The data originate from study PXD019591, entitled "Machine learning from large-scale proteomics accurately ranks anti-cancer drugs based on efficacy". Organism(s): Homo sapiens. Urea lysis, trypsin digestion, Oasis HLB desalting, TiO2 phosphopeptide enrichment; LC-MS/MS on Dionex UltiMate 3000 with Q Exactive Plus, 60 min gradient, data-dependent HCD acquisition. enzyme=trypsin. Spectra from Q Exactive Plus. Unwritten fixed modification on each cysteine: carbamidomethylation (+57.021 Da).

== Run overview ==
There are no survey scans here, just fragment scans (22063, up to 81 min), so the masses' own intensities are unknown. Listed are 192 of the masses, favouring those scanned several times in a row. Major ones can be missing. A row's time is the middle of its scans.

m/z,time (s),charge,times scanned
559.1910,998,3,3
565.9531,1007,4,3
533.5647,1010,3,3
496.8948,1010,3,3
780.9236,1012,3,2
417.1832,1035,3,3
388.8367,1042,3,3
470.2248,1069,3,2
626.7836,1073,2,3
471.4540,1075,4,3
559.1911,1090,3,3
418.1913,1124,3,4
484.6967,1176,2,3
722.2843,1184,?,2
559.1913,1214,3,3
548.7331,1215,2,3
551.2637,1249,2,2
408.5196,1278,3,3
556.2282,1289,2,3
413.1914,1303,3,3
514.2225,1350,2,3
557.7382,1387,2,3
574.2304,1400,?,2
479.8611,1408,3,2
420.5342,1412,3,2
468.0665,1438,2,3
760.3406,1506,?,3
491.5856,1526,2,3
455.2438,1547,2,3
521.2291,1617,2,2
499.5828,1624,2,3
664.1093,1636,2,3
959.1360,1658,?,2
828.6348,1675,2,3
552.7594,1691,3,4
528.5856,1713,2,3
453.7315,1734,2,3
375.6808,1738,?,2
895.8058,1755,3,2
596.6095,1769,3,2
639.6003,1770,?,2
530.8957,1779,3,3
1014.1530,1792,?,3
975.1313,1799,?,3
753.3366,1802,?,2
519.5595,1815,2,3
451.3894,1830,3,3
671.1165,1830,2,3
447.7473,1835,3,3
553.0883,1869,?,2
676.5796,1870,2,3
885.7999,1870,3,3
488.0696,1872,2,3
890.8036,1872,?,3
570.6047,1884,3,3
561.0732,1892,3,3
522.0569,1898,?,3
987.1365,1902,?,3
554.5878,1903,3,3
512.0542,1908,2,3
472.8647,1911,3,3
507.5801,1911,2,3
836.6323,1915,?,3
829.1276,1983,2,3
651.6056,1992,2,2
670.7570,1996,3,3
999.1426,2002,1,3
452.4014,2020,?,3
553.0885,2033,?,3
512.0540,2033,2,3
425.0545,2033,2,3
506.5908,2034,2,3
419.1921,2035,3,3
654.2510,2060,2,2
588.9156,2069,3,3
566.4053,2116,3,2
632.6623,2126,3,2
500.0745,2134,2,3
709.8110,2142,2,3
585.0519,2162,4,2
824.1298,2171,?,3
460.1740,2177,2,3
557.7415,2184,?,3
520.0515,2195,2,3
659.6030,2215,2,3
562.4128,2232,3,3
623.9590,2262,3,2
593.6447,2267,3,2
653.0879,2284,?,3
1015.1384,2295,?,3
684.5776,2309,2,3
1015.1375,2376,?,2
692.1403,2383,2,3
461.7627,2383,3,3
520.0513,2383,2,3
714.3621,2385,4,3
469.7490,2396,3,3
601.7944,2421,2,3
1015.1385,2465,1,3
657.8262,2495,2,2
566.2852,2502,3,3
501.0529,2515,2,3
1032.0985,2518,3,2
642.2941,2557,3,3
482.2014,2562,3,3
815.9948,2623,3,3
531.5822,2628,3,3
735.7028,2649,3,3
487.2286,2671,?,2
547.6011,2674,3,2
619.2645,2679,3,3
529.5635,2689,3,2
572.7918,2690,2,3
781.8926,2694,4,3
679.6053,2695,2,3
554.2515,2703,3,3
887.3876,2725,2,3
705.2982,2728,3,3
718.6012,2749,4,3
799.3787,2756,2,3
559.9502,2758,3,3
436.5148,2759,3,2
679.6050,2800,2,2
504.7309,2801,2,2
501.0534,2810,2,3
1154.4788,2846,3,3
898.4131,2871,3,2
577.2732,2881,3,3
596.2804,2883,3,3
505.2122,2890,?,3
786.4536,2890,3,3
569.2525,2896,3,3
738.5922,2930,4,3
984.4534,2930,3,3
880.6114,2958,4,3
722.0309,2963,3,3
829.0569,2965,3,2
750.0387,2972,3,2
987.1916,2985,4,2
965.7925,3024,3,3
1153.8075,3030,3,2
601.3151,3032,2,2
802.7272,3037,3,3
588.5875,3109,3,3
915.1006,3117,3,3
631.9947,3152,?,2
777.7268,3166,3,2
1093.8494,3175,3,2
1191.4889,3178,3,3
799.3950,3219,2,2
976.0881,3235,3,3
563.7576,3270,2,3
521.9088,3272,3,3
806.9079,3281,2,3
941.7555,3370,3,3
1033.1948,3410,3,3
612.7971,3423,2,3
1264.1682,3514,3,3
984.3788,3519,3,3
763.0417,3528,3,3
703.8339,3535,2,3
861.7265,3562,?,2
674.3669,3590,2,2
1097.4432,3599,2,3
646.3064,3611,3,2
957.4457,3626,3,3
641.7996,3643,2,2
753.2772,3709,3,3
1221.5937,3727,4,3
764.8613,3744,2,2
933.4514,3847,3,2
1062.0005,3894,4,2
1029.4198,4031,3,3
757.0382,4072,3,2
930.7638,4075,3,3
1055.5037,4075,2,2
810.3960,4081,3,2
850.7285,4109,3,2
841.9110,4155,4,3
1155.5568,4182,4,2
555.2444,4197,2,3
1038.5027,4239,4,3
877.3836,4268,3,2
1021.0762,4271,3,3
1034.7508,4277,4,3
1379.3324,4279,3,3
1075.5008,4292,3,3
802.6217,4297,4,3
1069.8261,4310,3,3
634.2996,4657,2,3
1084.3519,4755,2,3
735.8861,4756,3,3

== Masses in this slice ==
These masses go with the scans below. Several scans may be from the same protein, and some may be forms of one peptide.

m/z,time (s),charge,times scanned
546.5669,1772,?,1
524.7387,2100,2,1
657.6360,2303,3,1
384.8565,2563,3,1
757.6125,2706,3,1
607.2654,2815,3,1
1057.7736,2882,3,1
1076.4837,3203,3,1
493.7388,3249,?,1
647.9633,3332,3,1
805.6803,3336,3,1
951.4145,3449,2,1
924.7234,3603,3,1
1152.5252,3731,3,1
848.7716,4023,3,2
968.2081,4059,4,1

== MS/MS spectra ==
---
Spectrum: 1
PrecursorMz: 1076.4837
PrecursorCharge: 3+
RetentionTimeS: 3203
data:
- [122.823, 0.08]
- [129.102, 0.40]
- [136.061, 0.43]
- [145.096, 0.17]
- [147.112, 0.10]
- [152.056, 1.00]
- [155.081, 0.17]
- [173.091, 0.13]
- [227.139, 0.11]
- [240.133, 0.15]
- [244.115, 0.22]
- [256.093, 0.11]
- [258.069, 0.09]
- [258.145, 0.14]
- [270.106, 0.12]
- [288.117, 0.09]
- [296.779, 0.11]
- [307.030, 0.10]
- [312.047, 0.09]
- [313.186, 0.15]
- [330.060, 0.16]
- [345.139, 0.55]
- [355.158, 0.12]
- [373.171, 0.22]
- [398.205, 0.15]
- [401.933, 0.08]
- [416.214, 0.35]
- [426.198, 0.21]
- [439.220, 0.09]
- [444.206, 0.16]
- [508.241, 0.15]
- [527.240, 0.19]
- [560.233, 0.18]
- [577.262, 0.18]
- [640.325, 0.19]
Putative peptide: ATDGVTLTGINQTGDQSLPS[Phospho]KPSSVSS[Phospho]YEK
Estimated confidence: very weak
Alternatives: ATDGVTLTGINQTGDQSLPS[Phospho]KPSSVS[Phospho]SYEK, very weak; ATDGVTLTGINQTGDQSLPSKPSS[Phospho]VSS[Phospho]YEK, very weak; ATDGVTLTGINQTGDQSLPS[Phospho]KPSS[Phospho]VSSYEK, very weak
Positional isomers that this scan does not fully resolve.
From: a variant or close relative of Protein kinase C and casein kinase substrate in neurons protein 2 (PACSIN2, Q9UNF0), if the peptide is right
What each peak is under the best match: 345.139 -> b4, 129.102 -> y1-H2O, 416.214 -> a5, 373.171 -> int(TDGV), 426.198 -> b5-H2O, 640.325 -> b7-H2O, 527.240 -> b6-H2O, 155.081 -> b2-H2O, 145.096 -> a2, 444.206 -> b5, 313.186 -> int(KPS), 508.241 -> y4-H3PO4, 258.145 -> y2-H2O, 173.091 -> b2, 270.106 -> b3-H2O, 147.112 -> y1, 439.220 -> y3, 288.117 -> b3

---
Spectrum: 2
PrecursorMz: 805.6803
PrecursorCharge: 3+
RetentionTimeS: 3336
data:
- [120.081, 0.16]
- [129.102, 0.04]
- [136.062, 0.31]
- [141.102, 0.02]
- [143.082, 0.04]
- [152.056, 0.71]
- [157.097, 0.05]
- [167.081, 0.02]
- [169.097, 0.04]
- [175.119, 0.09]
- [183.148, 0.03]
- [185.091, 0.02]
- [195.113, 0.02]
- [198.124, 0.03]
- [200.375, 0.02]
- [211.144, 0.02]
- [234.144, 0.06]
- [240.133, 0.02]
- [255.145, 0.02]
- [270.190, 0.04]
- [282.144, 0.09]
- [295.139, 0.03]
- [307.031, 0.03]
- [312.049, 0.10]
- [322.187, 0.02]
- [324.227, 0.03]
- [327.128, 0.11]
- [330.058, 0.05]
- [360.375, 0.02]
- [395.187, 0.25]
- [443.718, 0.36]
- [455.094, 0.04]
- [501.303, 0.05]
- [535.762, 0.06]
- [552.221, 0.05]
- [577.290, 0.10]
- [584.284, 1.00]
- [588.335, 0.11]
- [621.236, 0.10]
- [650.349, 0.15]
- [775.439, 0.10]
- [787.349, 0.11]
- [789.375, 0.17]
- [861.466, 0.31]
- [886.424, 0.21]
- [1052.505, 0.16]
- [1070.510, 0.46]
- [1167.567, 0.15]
Putative peptide: RLS[Phospho]DS[Phospho]PVFDAPPSPPDSLSDR
Estimated confidence: strong
From: mRNA decay activator protein ZFP36L2 (ZFP36L2, P47974)
What each peak is: 584.284 -> y11^2+, 1070.510 -> y10, 443.718 -> y8^2+, 395.187 -> y7^2+, 886.424 -> y8, 789.375 -> y7, 1052.505 -> y10-H2O, 120.081 -> Imm-F, 1167.567 -> y11, 577.290 -> y5, 621.236 -> b5-H3PO4, 282.144 -> int(PPS), 175.119 -> y1, 535.762 -> y10^2+, 552.221 -> b4, 157.097 -> int(PS-CO), 270.190 -> b2, 169.097 -> int(AP), 195.113 -> int(PP), 185.091 -> int(PS), 167.081 -> int(PS-H2O), 141.102 -> int(AP-CO)

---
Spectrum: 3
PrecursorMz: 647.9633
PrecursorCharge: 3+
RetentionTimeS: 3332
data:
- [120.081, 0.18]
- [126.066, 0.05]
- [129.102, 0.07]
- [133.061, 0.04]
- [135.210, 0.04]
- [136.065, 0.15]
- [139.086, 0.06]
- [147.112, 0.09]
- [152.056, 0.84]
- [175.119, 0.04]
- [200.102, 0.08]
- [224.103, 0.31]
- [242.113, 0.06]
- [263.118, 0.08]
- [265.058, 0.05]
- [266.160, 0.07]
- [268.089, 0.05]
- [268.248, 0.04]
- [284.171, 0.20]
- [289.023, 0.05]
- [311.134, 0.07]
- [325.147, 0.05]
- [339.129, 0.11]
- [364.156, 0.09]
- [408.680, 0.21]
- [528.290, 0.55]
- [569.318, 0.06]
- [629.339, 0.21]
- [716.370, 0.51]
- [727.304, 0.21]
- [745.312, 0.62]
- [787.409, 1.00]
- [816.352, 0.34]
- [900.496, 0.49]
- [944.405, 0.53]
Putative peptide: S[Phospho]PGDFTSAAQLASTPFHK
Estimated confidence: strong
Alternatives: SPGDFTS[Phospho]AAQLASTPFHK, very weak
Positional isomers that this scan does not fully resolve.
From: Mitotic checkpoint serine/threonine-protein kinase BUB1 (BUB1, O43683)
What each peak is under the best match: 787.409 -> y7, 745.312 -> b8-H3PO4, 528.290 -> y4, 944.405 -> b10-H3PO4, 716.370 -> y6, 900.496 -> y8, 816.352 -> b9-H3PO4, 224.103 -> b3-H3PO4, 629.339 -> y5, 284.171 -> y2, 120.081 -> Imm-F, 339.129 -> b4-H3PO4, 147.112 -> y1, 200.102 -> int(AQ), 129.102 -> y1-H2O, 266.160 -> y2-H2O, 265.058 -> b2

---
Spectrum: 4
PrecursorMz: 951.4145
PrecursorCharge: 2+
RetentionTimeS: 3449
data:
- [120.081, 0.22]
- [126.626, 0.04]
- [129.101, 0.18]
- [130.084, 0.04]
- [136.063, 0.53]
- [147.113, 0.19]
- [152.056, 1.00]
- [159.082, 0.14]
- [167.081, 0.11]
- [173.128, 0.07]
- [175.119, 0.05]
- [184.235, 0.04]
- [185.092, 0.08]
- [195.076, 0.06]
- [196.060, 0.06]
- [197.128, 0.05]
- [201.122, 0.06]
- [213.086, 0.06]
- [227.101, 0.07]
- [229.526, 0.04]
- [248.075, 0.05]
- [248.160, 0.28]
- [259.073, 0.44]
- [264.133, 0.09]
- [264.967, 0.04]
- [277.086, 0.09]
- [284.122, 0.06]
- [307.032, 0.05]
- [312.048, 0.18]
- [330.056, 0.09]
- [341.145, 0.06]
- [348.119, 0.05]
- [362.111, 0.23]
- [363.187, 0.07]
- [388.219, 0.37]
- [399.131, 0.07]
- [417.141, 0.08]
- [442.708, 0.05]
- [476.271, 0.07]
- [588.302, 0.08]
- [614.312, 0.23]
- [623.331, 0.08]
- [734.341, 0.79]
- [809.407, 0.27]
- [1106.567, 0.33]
Putative peptide: EM[Oxidation]ASPPS[Phospho]PLSGEFLDTK
Estimated confidence: strong
From: Leukocyte immunoglobulin-like receptor subfamily B member 4 (LILRB4, Q8NHJ6) (or a close relative)
What each peak is: 734.341 -> y13^2+, 259.073 -> b2-H2O, 1106.567 -> y10, 248.160 -> y2, 809.407 -> y7, 362.111 -> int(PPS[Phospho]), 120.081 -> Imm-F, 147.113 -> y1, 129.101 -> y1-H2O, 167.081 -> int(SP-H2O), 277.086 -> b2, 417.141 -> b4-H2O, 588.302 -> y11-H3PO4^2+, 185.092 -> int(SP), 623.331 -> y5, 363.187 -> y3, 173.128 -> int(LS-CO), 476.271 -> y4, 213.086 -> b2-CH4SO, 201.122 -> int(LS), 284.122 -> b3-CH4SO, 348.119 -> b3, 130.084 -> y1-NH3

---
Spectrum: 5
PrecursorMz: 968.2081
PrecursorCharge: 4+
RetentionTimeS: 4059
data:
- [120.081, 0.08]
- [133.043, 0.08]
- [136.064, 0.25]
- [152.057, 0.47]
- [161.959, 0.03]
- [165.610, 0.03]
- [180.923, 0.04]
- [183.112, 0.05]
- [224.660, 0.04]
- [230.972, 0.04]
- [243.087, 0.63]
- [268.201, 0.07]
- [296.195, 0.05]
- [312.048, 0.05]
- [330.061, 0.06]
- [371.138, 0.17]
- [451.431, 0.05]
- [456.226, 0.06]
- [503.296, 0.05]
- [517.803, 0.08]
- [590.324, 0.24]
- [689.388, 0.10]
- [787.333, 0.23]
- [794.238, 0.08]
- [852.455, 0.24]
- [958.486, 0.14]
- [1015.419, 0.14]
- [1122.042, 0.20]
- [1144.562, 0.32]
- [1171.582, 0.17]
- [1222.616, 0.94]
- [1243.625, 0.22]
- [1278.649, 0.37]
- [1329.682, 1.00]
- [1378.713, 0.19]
Putative peptide: LS[Phospho]LCEDSPMVTLTVDNVHLEHGVVYEYVSTAGVR
Estimated confidence: weak
Alternatives: LSLCEDS[Phospho]PMVTLTVDNVHLEHGVVYEYVSTAGVR, very weak
Positional isomers that this scan does not fully resolve.
From: Phosphatidylinositol 3,4,5-trisphosphate-dependent Rac exchanger 1 protein (PREX1, Q8TCU6)
What each peak is under the best match: 1329.682 -> y24^2+, 1222.616 -> y22^2+, 1144.562 -> y10, 590.324 -> y6, 852.455 -> y8, 787.333 -> b7-H3PO4, 1243.625 -> y11, 958.486 -> y17^2+, 1015.419 -> b9-H3PO4, 689.388 -> y7, 133.043 -> Imm-C(cam), 456.226 -> b4-H3PO4, 296.195 -> b3-H3PO4, 503.296 -> y5, 183.112 -> b2-H3PO4

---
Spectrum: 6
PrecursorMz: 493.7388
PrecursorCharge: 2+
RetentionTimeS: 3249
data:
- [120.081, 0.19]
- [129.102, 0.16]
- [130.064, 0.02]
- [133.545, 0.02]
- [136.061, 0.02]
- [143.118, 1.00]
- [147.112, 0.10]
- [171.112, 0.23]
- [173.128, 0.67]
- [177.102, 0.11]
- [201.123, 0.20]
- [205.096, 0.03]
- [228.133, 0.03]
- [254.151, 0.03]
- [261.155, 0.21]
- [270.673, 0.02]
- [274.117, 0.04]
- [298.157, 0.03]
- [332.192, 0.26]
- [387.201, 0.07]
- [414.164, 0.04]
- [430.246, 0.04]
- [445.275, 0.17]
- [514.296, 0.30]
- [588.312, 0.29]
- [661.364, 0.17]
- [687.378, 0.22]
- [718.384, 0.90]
Putative peptide: GLGFS[Phospho]IAGGK
Estimated confidence: very strong
From: Protein scribble homolog (SCRIB, Q14160)
What each peak is: 143.118 -> a2, 718.384 -> y8-H3PO4, 514.296 -> y6-H3PO4, 332.192 -> y4, 171.112 -> b2, 261.155 -> y3, 120.081 -> Imm-F, 445.275 -> y5, 661.364 -> y7-H3PO4, 129.102 -> y1-H2O, 177.102 -> int(GF-CO), 147.112 -> y1, 228.133 -> b3, 205.096 -> int(GF)

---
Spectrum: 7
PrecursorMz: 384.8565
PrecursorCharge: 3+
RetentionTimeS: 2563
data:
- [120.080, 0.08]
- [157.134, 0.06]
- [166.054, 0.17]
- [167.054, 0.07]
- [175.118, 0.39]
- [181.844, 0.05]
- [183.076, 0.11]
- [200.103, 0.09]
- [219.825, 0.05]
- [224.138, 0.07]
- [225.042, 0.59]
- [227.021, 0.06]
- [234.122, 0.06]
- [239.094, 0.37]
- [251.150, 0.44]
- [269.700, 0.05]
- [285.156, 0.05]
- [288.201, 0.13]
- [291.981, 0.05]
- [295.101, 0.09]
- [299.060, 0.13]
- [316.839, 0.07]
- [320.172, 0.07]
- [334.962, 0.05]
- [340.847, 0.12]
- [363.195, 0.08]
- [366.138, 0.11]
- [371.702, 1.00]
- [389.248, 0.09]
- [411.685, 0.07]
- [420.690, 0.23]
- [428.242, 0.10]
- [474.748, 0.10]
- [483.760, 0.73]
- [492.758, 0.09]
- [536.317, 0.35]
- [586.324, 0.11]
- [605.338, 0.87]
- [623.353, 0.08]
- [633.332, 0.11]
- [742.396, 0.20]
Putative peptide: AQLHS[Phospho]FTLR
Estimated confidence: very strong
From: Leukocyte immunoglobulin-like receptor subfamily B member 4 (LILRB4, Q8NHJ6)
What each peak is: 371.702 -> y6-H3PO4^2+, 605.338 -> y5-H3PO4, 251.150 -> int(LH), 175.118 -> y1, 536.317 -> y4, 420.690 -> y6^2+, 742.396 -> y6-H3PO4, 288.201 -> y2, 183.076 -> b2-NH3, 428.242 -> y7-H3PO4^2+, 200.103 -> b2, 389.248 -> y3, 120.080 -> Imm-F, 411.685 -> y6-H2O^2+

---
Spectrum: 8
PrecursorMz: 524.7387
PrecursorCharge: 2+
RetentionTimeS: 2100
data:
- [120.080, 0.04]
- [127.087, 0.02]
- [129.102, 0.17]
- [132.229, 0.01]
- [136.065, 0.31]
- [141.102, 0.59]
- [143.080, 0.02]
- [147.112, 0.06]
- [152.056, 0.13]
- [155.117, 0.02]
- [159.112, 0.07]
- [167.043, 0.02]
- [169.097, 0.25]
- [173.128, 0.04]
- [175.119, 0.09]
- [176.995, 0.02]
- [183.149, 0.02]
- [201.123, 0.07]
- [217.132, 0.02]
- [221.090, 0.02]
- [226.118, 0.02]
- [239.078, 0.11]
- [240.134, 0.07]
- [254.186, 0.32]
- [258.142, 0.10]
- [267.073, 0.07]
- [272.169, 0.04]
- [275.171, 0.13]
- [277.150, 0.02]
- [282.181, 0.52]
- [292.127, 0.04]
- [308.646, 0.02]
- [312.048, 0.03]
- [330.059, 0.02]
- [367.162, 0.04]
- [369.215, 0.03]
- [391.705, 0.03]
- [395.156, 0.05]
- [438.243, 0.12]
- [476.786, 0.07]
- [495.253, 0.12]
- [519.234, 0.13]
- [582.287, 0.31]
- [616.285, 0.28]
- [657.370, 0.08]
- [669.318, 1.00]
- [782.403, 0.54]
Putative peptide: S[Phospho]VLSSGYQK
Estimated confidence: very strong
From: Torsin-1A-interacting protein 1 (TOR1AIP1, Q5JTV8)
What each peak is: 669.318 -> y6, 782.403 -> y7, 282.181 -> b3-H3PO4, 582.287 -> y5, 169.097 -> b2-H3PO4, 129.102 -> y1-H2O, 275.171 -> y2, 495.253 -> y4, 239.078 -> a2, 258.142 -> y2-NH3, 201.123 -> int(LS), 267.073 -> b2, 147.112 -> y1, 395.156 -> int(SSGY), 173.128 -> int(LS-CO), 292.127 -> int(YQ), 391.705 -> y7^2+, 369.215 -> b4-H3PO4, 221.090 -> int(GY)

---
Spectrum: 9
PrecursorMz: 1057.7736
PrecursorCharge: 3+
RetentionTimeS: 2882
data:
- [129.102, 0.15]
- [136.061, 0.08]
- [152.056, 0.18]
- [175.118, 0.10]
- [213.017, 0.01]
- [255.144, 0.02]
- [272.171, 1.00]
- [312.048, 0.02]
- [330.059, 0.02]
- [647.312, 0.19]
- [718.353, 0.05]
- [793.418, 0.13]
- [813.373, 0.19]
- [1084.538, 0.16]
Putative peptide: AAKPGPAEAPS[Phospho]PTAS[Phospho]PSGDAS[Phospho]PPATAPYDPR
Estimated confidence: very weak
Alternatives: AAKPGPAEAPS[Phospho]PTASPS[Phospho]GDAS[Phospho]PPATAPYDPR, very weak; AAKPGPAEAPSPTAS[Phospho]PS[Phospho]GDAS[Phospho]PPATAPYDPR, very weak
Positional isomers that this scan does not fully resolve.
From: Zinc finger CCCH domain-containing protein 4 (ZC3H4, Q9UPT8), if the peptide is right
What each peak is under the best match: 272.171 -> y2, 647.312 -> y5, 1084.538 -> y10, 793.418 -> b9, 175.118 -> y1, 718.353 -> y6, 255.144 -> y2-NH3

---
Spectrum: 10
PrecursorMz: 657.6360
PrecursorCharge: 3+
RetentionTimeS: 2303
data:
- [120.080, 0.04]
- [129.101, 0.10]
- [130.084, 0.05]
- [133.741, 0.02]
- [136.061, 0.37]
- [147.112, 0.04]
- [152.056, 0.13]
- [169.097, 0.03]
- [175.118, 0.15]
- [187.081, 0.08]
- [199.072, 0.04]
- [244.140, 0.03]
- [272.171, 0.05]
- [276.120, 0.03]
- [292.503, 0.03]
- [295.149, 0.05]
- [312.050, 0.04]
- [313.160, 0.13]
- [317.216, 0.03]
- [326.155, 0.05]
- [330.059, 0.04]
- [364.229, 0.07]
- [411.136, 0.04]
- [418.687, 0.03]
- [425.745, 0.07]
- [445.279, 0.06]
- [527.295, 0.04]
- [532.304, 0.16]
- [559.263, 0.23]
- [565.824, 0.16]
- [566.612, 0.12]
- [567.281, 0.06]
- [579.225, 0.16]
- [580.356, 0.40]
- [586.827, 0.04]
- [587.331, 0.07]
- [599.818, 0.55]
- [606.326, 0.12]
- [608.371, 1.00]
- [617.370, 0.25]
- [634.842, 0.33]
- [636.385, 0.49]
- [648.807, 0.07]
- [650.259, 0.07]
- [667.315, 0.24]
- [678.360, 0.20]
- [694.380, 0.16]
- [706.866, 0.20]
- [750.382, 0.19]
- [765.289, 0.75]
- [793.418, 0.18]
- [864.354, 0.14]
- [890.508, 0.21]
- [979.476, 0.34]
Putative peptide: RSS[Phospho]PAADVQGENFSGAAVK
Estimated confidence: strong
Alternatives: RS[Phospho]SPAADVQGENFSGAAVK, very weak
Positional isomers that this scan does not fully resolve.
From: a variant or close relative of Leukocyte immunoglobulin-like receptor subfamily B member 4 (LILRB4, Q8NHJ6)
What each peak is under the best match: 765.289 -> b7, 979.476 -> y10, 667.315 -> b7-H3PO4, 793.418 -> y8, 579.225 -> b5, 532.304 -> y6, 864.354 -> b8, 313.160 -> b3-H3PO4, 129.101 -> y1-H2O, 650.259 -> b6, 445.279 -> y5, 130.084 -> y1-NH3, 411.136 -> b3, 147.112 -> y1, 120.080 -> Imm-F, 317.216 -> y3, 244.140 -> b2

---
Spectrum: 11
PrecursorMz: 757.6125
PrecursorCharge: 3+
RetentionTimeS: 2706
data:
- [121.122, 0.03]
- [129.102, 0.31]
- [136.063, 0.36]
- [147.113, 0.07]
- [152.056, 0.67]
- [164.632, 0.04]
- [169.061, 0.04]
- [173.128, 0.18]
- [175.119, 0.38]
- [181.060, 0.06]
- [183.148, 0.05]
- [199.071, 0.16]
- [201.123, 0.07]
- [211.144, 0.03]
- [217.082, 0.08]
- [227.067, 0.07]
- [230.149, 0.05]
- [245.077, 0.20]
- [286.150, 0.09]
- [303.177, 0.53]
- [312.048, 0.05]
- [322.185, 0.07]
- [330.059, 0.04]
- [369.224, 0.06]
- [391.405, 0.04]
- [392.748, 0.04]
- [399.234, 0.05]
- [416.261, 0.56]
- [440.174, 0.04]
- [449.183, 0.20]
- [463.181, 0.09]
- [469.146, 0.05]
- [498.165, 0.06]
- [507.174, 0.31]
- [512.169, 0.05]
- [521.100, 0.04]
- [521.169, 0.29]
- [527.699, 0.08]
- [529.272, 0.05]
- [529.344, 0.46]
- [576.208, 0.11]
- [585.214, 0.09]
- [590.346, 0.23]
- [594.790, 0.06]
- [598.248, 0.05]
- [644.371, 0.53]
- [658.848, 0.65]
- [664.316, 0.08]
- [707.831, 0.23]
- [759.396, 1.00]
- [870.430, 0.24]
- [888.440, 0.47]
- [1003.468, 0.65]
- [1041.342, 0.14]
Putative peptide: KTSS[Phospho]DDES[Phospho]EEDEDDLLQR
Estimated confidence: very weak
Alternatives: KTS[Phospho]SDDES[Phospho]EEDEDDLLQR, very weak; KTS[Phospho]S[Phospho]DDESEEDEDDLLQR, very weak
Positional isomers that this scan does not fully resolve.
From: U3 small nucleolar RNA-associated protein 18 homolog (UTP18, Q9Y5J1)
What each peak is under the best match: 759.396 -> y6, 1003.468 -> y8, 416.261 -> y3, 303.177 -> y2, 644.371 -> y5, 888.440 -> y7, 529.344 -> y4, 175.119 -> y1, 521.169 -> b9-H3PO4^2+, 870.430 -> y7-H2O, 245.077 -> int(DE), 1041.342 -> b9-H3PO4, 286.150 -> y2-NH3, 217.082 -> int(DE-CO), 227.067 -> int(DE-H2O), 399.234 -> y3-NH3, 230.149 -> b2

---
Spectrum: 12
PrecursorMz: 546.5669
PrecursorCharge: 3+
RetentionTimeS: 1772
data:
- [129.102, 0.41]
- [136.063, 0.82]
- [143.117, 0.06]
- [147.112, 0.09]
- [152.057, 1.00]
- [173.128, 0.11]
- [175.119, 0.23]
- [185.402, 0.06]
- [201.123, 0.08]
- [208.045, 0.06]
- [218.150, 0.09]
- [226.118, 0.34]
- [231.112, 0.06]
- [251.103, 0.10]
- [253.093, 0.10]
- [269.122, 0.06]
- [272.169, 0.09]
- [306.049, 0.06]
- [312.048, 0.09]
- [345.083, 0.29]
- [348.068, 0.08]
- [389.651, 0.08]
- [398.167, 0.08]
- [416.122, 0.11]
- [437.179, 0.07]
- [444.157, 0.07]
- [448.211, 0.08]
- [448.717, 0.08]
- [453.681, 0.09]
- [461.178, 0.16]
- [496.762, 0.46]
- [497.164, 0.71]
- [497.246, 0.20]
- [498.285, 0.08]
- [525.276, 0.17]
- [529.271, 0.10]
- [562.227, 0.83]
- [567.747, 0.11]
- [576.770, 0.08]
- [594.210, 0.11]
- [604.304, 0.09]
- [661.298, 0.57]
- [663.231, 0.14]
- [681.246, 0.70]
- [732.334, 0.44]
Putative peptide: SPHDEDPQAVTY[Phospho]AK
Estimated confidence: very strong
From: Leukocyte immunoglobulin-like receptor subfamily B member 4 (LILRB4, Q8NHJ6)
What each peak is: 562.227 -> y4, 497.164 -> int(HDED), 681.246 -> b6, 661.298 -> y5, 732.334 -> y6, 129.102 -> y1-H2O, 461.178 -> y3, 663.231 -> b6-H2O, 416.122 -> int(TY[Phospho]A), 594.210 -> int(PHDED), 453.681 -> b8^2+, 147.112 -> y1, 218.150 -> y2, 389.651 -> b7^2+, 201.123 -> y2-NH3, 437.179 -> b4, 444.157 -> y3-NH3

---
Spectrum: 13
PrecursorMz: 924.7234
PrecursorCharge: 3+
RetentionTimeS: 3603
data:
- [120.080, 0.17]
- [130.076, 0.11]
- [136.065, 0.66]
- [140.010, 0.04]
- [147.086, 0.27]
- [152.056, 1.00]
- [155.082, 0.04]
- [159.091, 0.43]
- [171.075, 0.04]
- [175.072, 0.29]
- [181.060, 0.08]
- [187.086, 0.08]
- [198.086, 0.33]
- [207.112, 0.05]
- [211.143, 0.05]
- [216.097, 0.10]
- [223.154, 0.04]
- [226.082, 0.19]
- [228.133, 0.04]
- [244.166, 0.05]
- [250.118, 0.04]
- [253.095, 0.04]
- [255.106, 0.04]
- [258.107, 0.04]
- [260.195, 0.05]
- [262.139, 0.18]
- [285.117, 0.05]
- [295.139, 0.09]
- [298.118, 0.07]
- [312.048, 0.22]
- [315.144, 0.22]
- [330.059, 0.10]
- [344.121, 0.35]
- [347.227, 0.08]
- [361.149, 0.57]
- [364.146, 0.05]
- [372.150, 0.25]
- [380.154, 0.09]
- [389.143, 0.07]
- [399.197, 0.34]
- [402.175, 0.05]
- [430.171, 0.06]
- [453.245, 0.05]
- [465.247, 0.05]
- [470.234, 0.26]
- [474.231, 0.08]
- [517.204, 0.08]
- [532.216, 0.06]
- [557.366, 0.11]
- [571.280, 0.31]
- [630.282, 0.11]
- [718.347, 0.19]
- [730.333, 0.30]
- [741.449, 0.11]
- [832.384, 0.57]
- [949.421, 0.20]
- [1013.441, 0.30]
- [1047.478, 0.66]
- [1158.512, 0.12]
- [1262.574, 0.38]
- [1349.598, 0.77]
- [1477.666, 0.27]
Putative peptide: SSS[Phospho]QYIESFWQSSQSQNFTAHDK
Estimated confidence: moderate
Alternatives: SSSQY[Phospho]IESFWQSSQSQNFTAHDK, very weak; S[Phospho]SSQYIESFWQSSQSQNFTAHDK, very weak; SS[Phospho]SQYIESFWQSSQSQNFTAHDK, very weak
Positional isomers that this scan does not fully resolve.
From: Torsin-1A-interacting protein 1 (TOR1AIP1, Q5JTV8)
What each peak is under the best match: 1349.598 -> y12, 1047.478 -> y9, 832.384 -> y7, 159.091 -> Imm-W, 1262.574 -> y11, 399.197 -> y3, 198.086 -> int(QS-H2O), 571.280 -> y5, 730.333 -> y13-H2O^2+, 175.072 -> b2, 1477.666 -> y13, 470.234 -> y4, 372.150 -> b4-H3PO4, 315.144 -> int(WQ), 949.421 -> y16^2+, 718.347 -> y6, 262.139 -> y2, 120.080 -> Imm-F, 1158.512 -> y10-NH3, 216.097 -> int(QS), 402.175 -> int(WQS), 364.146 -> int(ESF)

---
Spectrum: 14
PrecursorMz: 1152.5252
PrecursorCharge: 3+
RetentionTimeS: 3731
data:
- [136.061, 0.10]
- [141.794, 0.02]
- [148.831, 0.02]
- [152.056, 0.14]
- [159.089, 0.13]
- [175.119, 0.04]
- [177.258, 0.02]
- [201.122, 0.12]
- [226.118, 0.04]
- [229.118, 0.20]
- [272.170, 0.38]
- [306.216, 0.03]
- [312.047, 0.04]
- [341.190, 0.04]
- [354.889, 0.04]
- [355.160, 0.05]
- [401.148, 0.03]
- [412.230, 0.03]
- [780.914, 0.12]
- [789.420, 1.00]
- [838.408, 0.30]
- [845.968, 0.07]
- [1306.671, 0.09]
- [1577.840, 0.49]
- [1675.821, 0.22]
Putative peptide: VEMGTSSQNDVDMSWIPQETLNQINKAS[Phospho]PR
Estimated confidence: weak
From: Translocon-associated protein subunit alpha (SSR1, P43307), if the peptide is right
What each peak is: 789.420 -> y14-H3PO4^2+, 1577.840 -> y14-H3PO4, 272.170 -> y2, 838.408 -> y14^2+, 1675.821 -> y14, 229.118 -> b2, 159.089 -> Imm-W, 201.122 -> a2, 845.968 -> y15-H3PO4^2+, 355.160 -> int(PQE), 175.119 -> y1, 226.118 -> int(PQ), 341.190 -> y3-H3PO4, 412.230 -> y4-H3PO4

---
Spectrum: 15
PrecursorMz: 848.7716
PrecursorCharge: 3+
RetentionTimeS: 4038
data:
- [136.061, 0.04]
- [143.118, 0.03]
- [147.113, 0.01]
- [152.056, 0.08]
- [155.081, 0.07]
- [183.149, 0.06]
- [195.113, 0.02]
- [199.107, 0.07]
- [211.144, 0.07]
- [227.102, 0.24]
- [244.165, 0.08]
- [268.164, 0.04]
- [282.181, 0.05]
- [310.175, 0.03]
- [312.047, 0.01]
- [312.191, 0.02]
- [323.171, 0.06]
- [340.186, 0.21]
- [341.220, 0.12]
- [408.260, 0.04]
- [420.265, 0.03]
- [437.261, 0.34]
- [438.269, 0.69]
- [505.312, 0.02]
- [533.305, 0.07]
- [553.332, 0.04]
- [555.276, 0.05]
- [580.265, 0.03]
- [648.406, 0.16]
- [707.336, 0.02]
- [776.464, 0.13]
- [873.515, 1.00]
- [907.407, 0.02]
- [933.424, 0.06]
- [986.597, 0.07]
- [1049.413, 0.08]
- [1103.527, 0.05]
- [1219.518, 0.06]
Putative peptide: GIPLATGDTS[Phospho]PEPELLPGAPLPPPK
Estimated confidence: moderate
Alternatives: GIPLATGDT[Phospho]SPEPELLPGAPLPPPK, very weak
Positional isomers that this scan does not fully resolve.
From: Eukaryotic translation initiation factor 3 subunit G (EIF3G, O75821)
What each peak is under the best match: 873.515 -> y9, 438.269 -> y4, 437.261 -> y9^2+, 227.102 -> int(PE), 340.186 -> int(PEL), 648.406 -> y6, 776.464 -> y8, 341.220 -> y3, 244.165 -> y2, 155.081 -> int(PG), 199.107 -> int(PE-CO), 533.305 -> int(PGAPLP), 986.597 -> y10, 211.144 -> int(IP), 183.149 -> int(IP-CO), 323.171 -> int(PGAP), 1219.518 -> b12, 555.276 -> int(PLATGD), 282.181 -> int(PLA), 268.164 -> b3, 553.332 -> b6, 143.118 -> a2, 195.113 -> int(PP), 147.113 -> y1

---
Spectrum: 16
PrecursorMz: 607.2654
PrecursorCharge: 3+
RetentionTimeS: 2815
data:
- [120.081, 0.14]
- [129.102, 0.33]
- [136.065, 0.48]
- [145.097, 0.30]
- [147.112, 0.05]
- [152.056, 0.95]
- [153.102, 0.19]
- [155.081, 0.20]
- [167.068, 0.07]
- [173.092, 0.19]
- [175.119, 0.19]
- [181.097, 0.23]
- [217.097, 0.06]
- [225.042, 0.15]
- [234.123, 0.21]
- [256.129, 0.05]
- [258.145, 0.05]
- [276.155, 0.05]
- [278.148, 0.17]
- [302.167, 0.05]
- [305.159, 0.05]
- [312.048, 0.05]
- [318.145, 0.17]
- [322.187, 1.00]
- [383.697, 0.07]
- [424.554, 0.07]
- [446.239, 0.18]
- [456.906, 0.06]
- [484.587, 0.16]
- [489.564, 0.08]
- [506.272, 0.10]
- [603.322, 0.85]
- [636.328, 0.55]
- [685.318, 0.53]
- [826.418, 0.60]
Putative peptide: TAT[Phospho]PPGYKPGS[Phospho]PPSFR
Estimated confidence: strong
Alternatives: T[Phospho]ATPPGYKPGS[Phospho]PPSFR, very weak
Positional isomers that this scan does not fully resolve.
From: Atrophin-1 (ATN1, P54259)
What each peak is under the best match: 322.187 -> y2, 603.322 -> y5, 826.418 -> y8-H3PO4, 636.328 -> y12-H3PO4^2+, 685.318 -> y12^2+, 145.097 -> a2, 155.081 -> b2-H2O, 175.119 -> y1, 173.092 -> b2, 446.239 -> int(PGYK), 318.145 -> int(PGY), 120.081 -> Imm-F, 506.272 -> y4, 489.564 -> y13^3+, 305.159 -> y2-NH3, 256.129 -> b3-H3PO4, 302.167 -> y5^2+

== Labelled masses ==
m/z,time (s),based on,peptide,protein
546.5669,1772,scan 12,SPHDEDPQAVTY[Phospho]AK,LILRB4
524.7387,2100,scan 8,S[Phospho]VLSSGYQK,TOR1AIP1
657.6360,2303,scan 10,RSS[Phospho]PAADVQGENFSGAAVK (site uncertain),a variant or close relative of LILRB4
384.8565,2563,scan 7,AQLHS[Phospho]FTLR,LILRB4
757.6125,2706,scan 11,KTSS[Phospho]DDES[Phospho]EEDEDDLLQR (site uncertain),UTP18
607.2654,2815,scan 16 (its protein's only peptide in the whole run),TAT[Phospho]PPGYKPGS[Phospho]PPSFR (site uncertain),ATN1 (rests on one peptide)
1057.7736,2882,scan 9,AAKPGPAEAPS[Phospho]PTAS[Phospho]PSGDAS[Phospho]PPATAPYDPR (only a guess),"ZC3H4, if the peptide is right"
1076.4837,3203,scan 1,ATDGVTLTGINQTGDQSLPS[Phospho]KPSSVSS[Phospho]YEK (only a guess),"a variant or close relative of PACSIN2, if the peptide is right"
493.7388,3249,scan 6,GLGFS[Phospho]IAGGK,SCRIB
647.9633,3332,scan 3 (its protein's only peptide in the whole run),S[Phospho]PGDFTSAAQLASTPFHK (site uncertain),BUB1 (rests on one peptide)
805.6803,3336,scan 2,RLS[Phospho]DS[Phospho]PVFDAPPSPPDSLSDR,ZFP36L2
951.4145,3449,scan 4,EM[Oxidation]ASPPS[Phospho]PLSGEFLDTK,LILRB4 (or a close relative)
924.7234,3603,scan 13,SSS[Phospho]QYIESFWQSSQSQNFTAHDK (site uncertain),TOR1AIP1
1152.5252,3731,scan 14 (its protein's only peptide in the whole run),VEMGTSSQNDVDMSWIPQETLNQINKAS[Phospho]PR (uncertain),"SSR1, if the peptide is right (rests on one peptide)"
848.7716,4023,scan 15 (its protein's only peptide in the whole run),GIPLATGDTS[Phospho]PEPELLPGAPLPPPK (site uncertain),EIF3G (rests on one peptide)
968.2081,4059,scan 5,LS[Phospho]LCEDSPMVTLTVDNVHLEHGVVYEYVSTAGVR (site uncertain),PREX1

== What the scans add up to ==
- Scans 4, 7, 10 and 12: 4 peptides of Leukocyte immunoglobulin-like receptor subfamily B member 4 (LILRB4, Q8NHJ6) or of its close relatives.
- Scans 8 and 13: 2 peptides of Torsin-1A-interacting protein 1 (TOR1AIP1, Q5JTV8). These scans cover residues 252-274 and 277-285 of its 583 residues.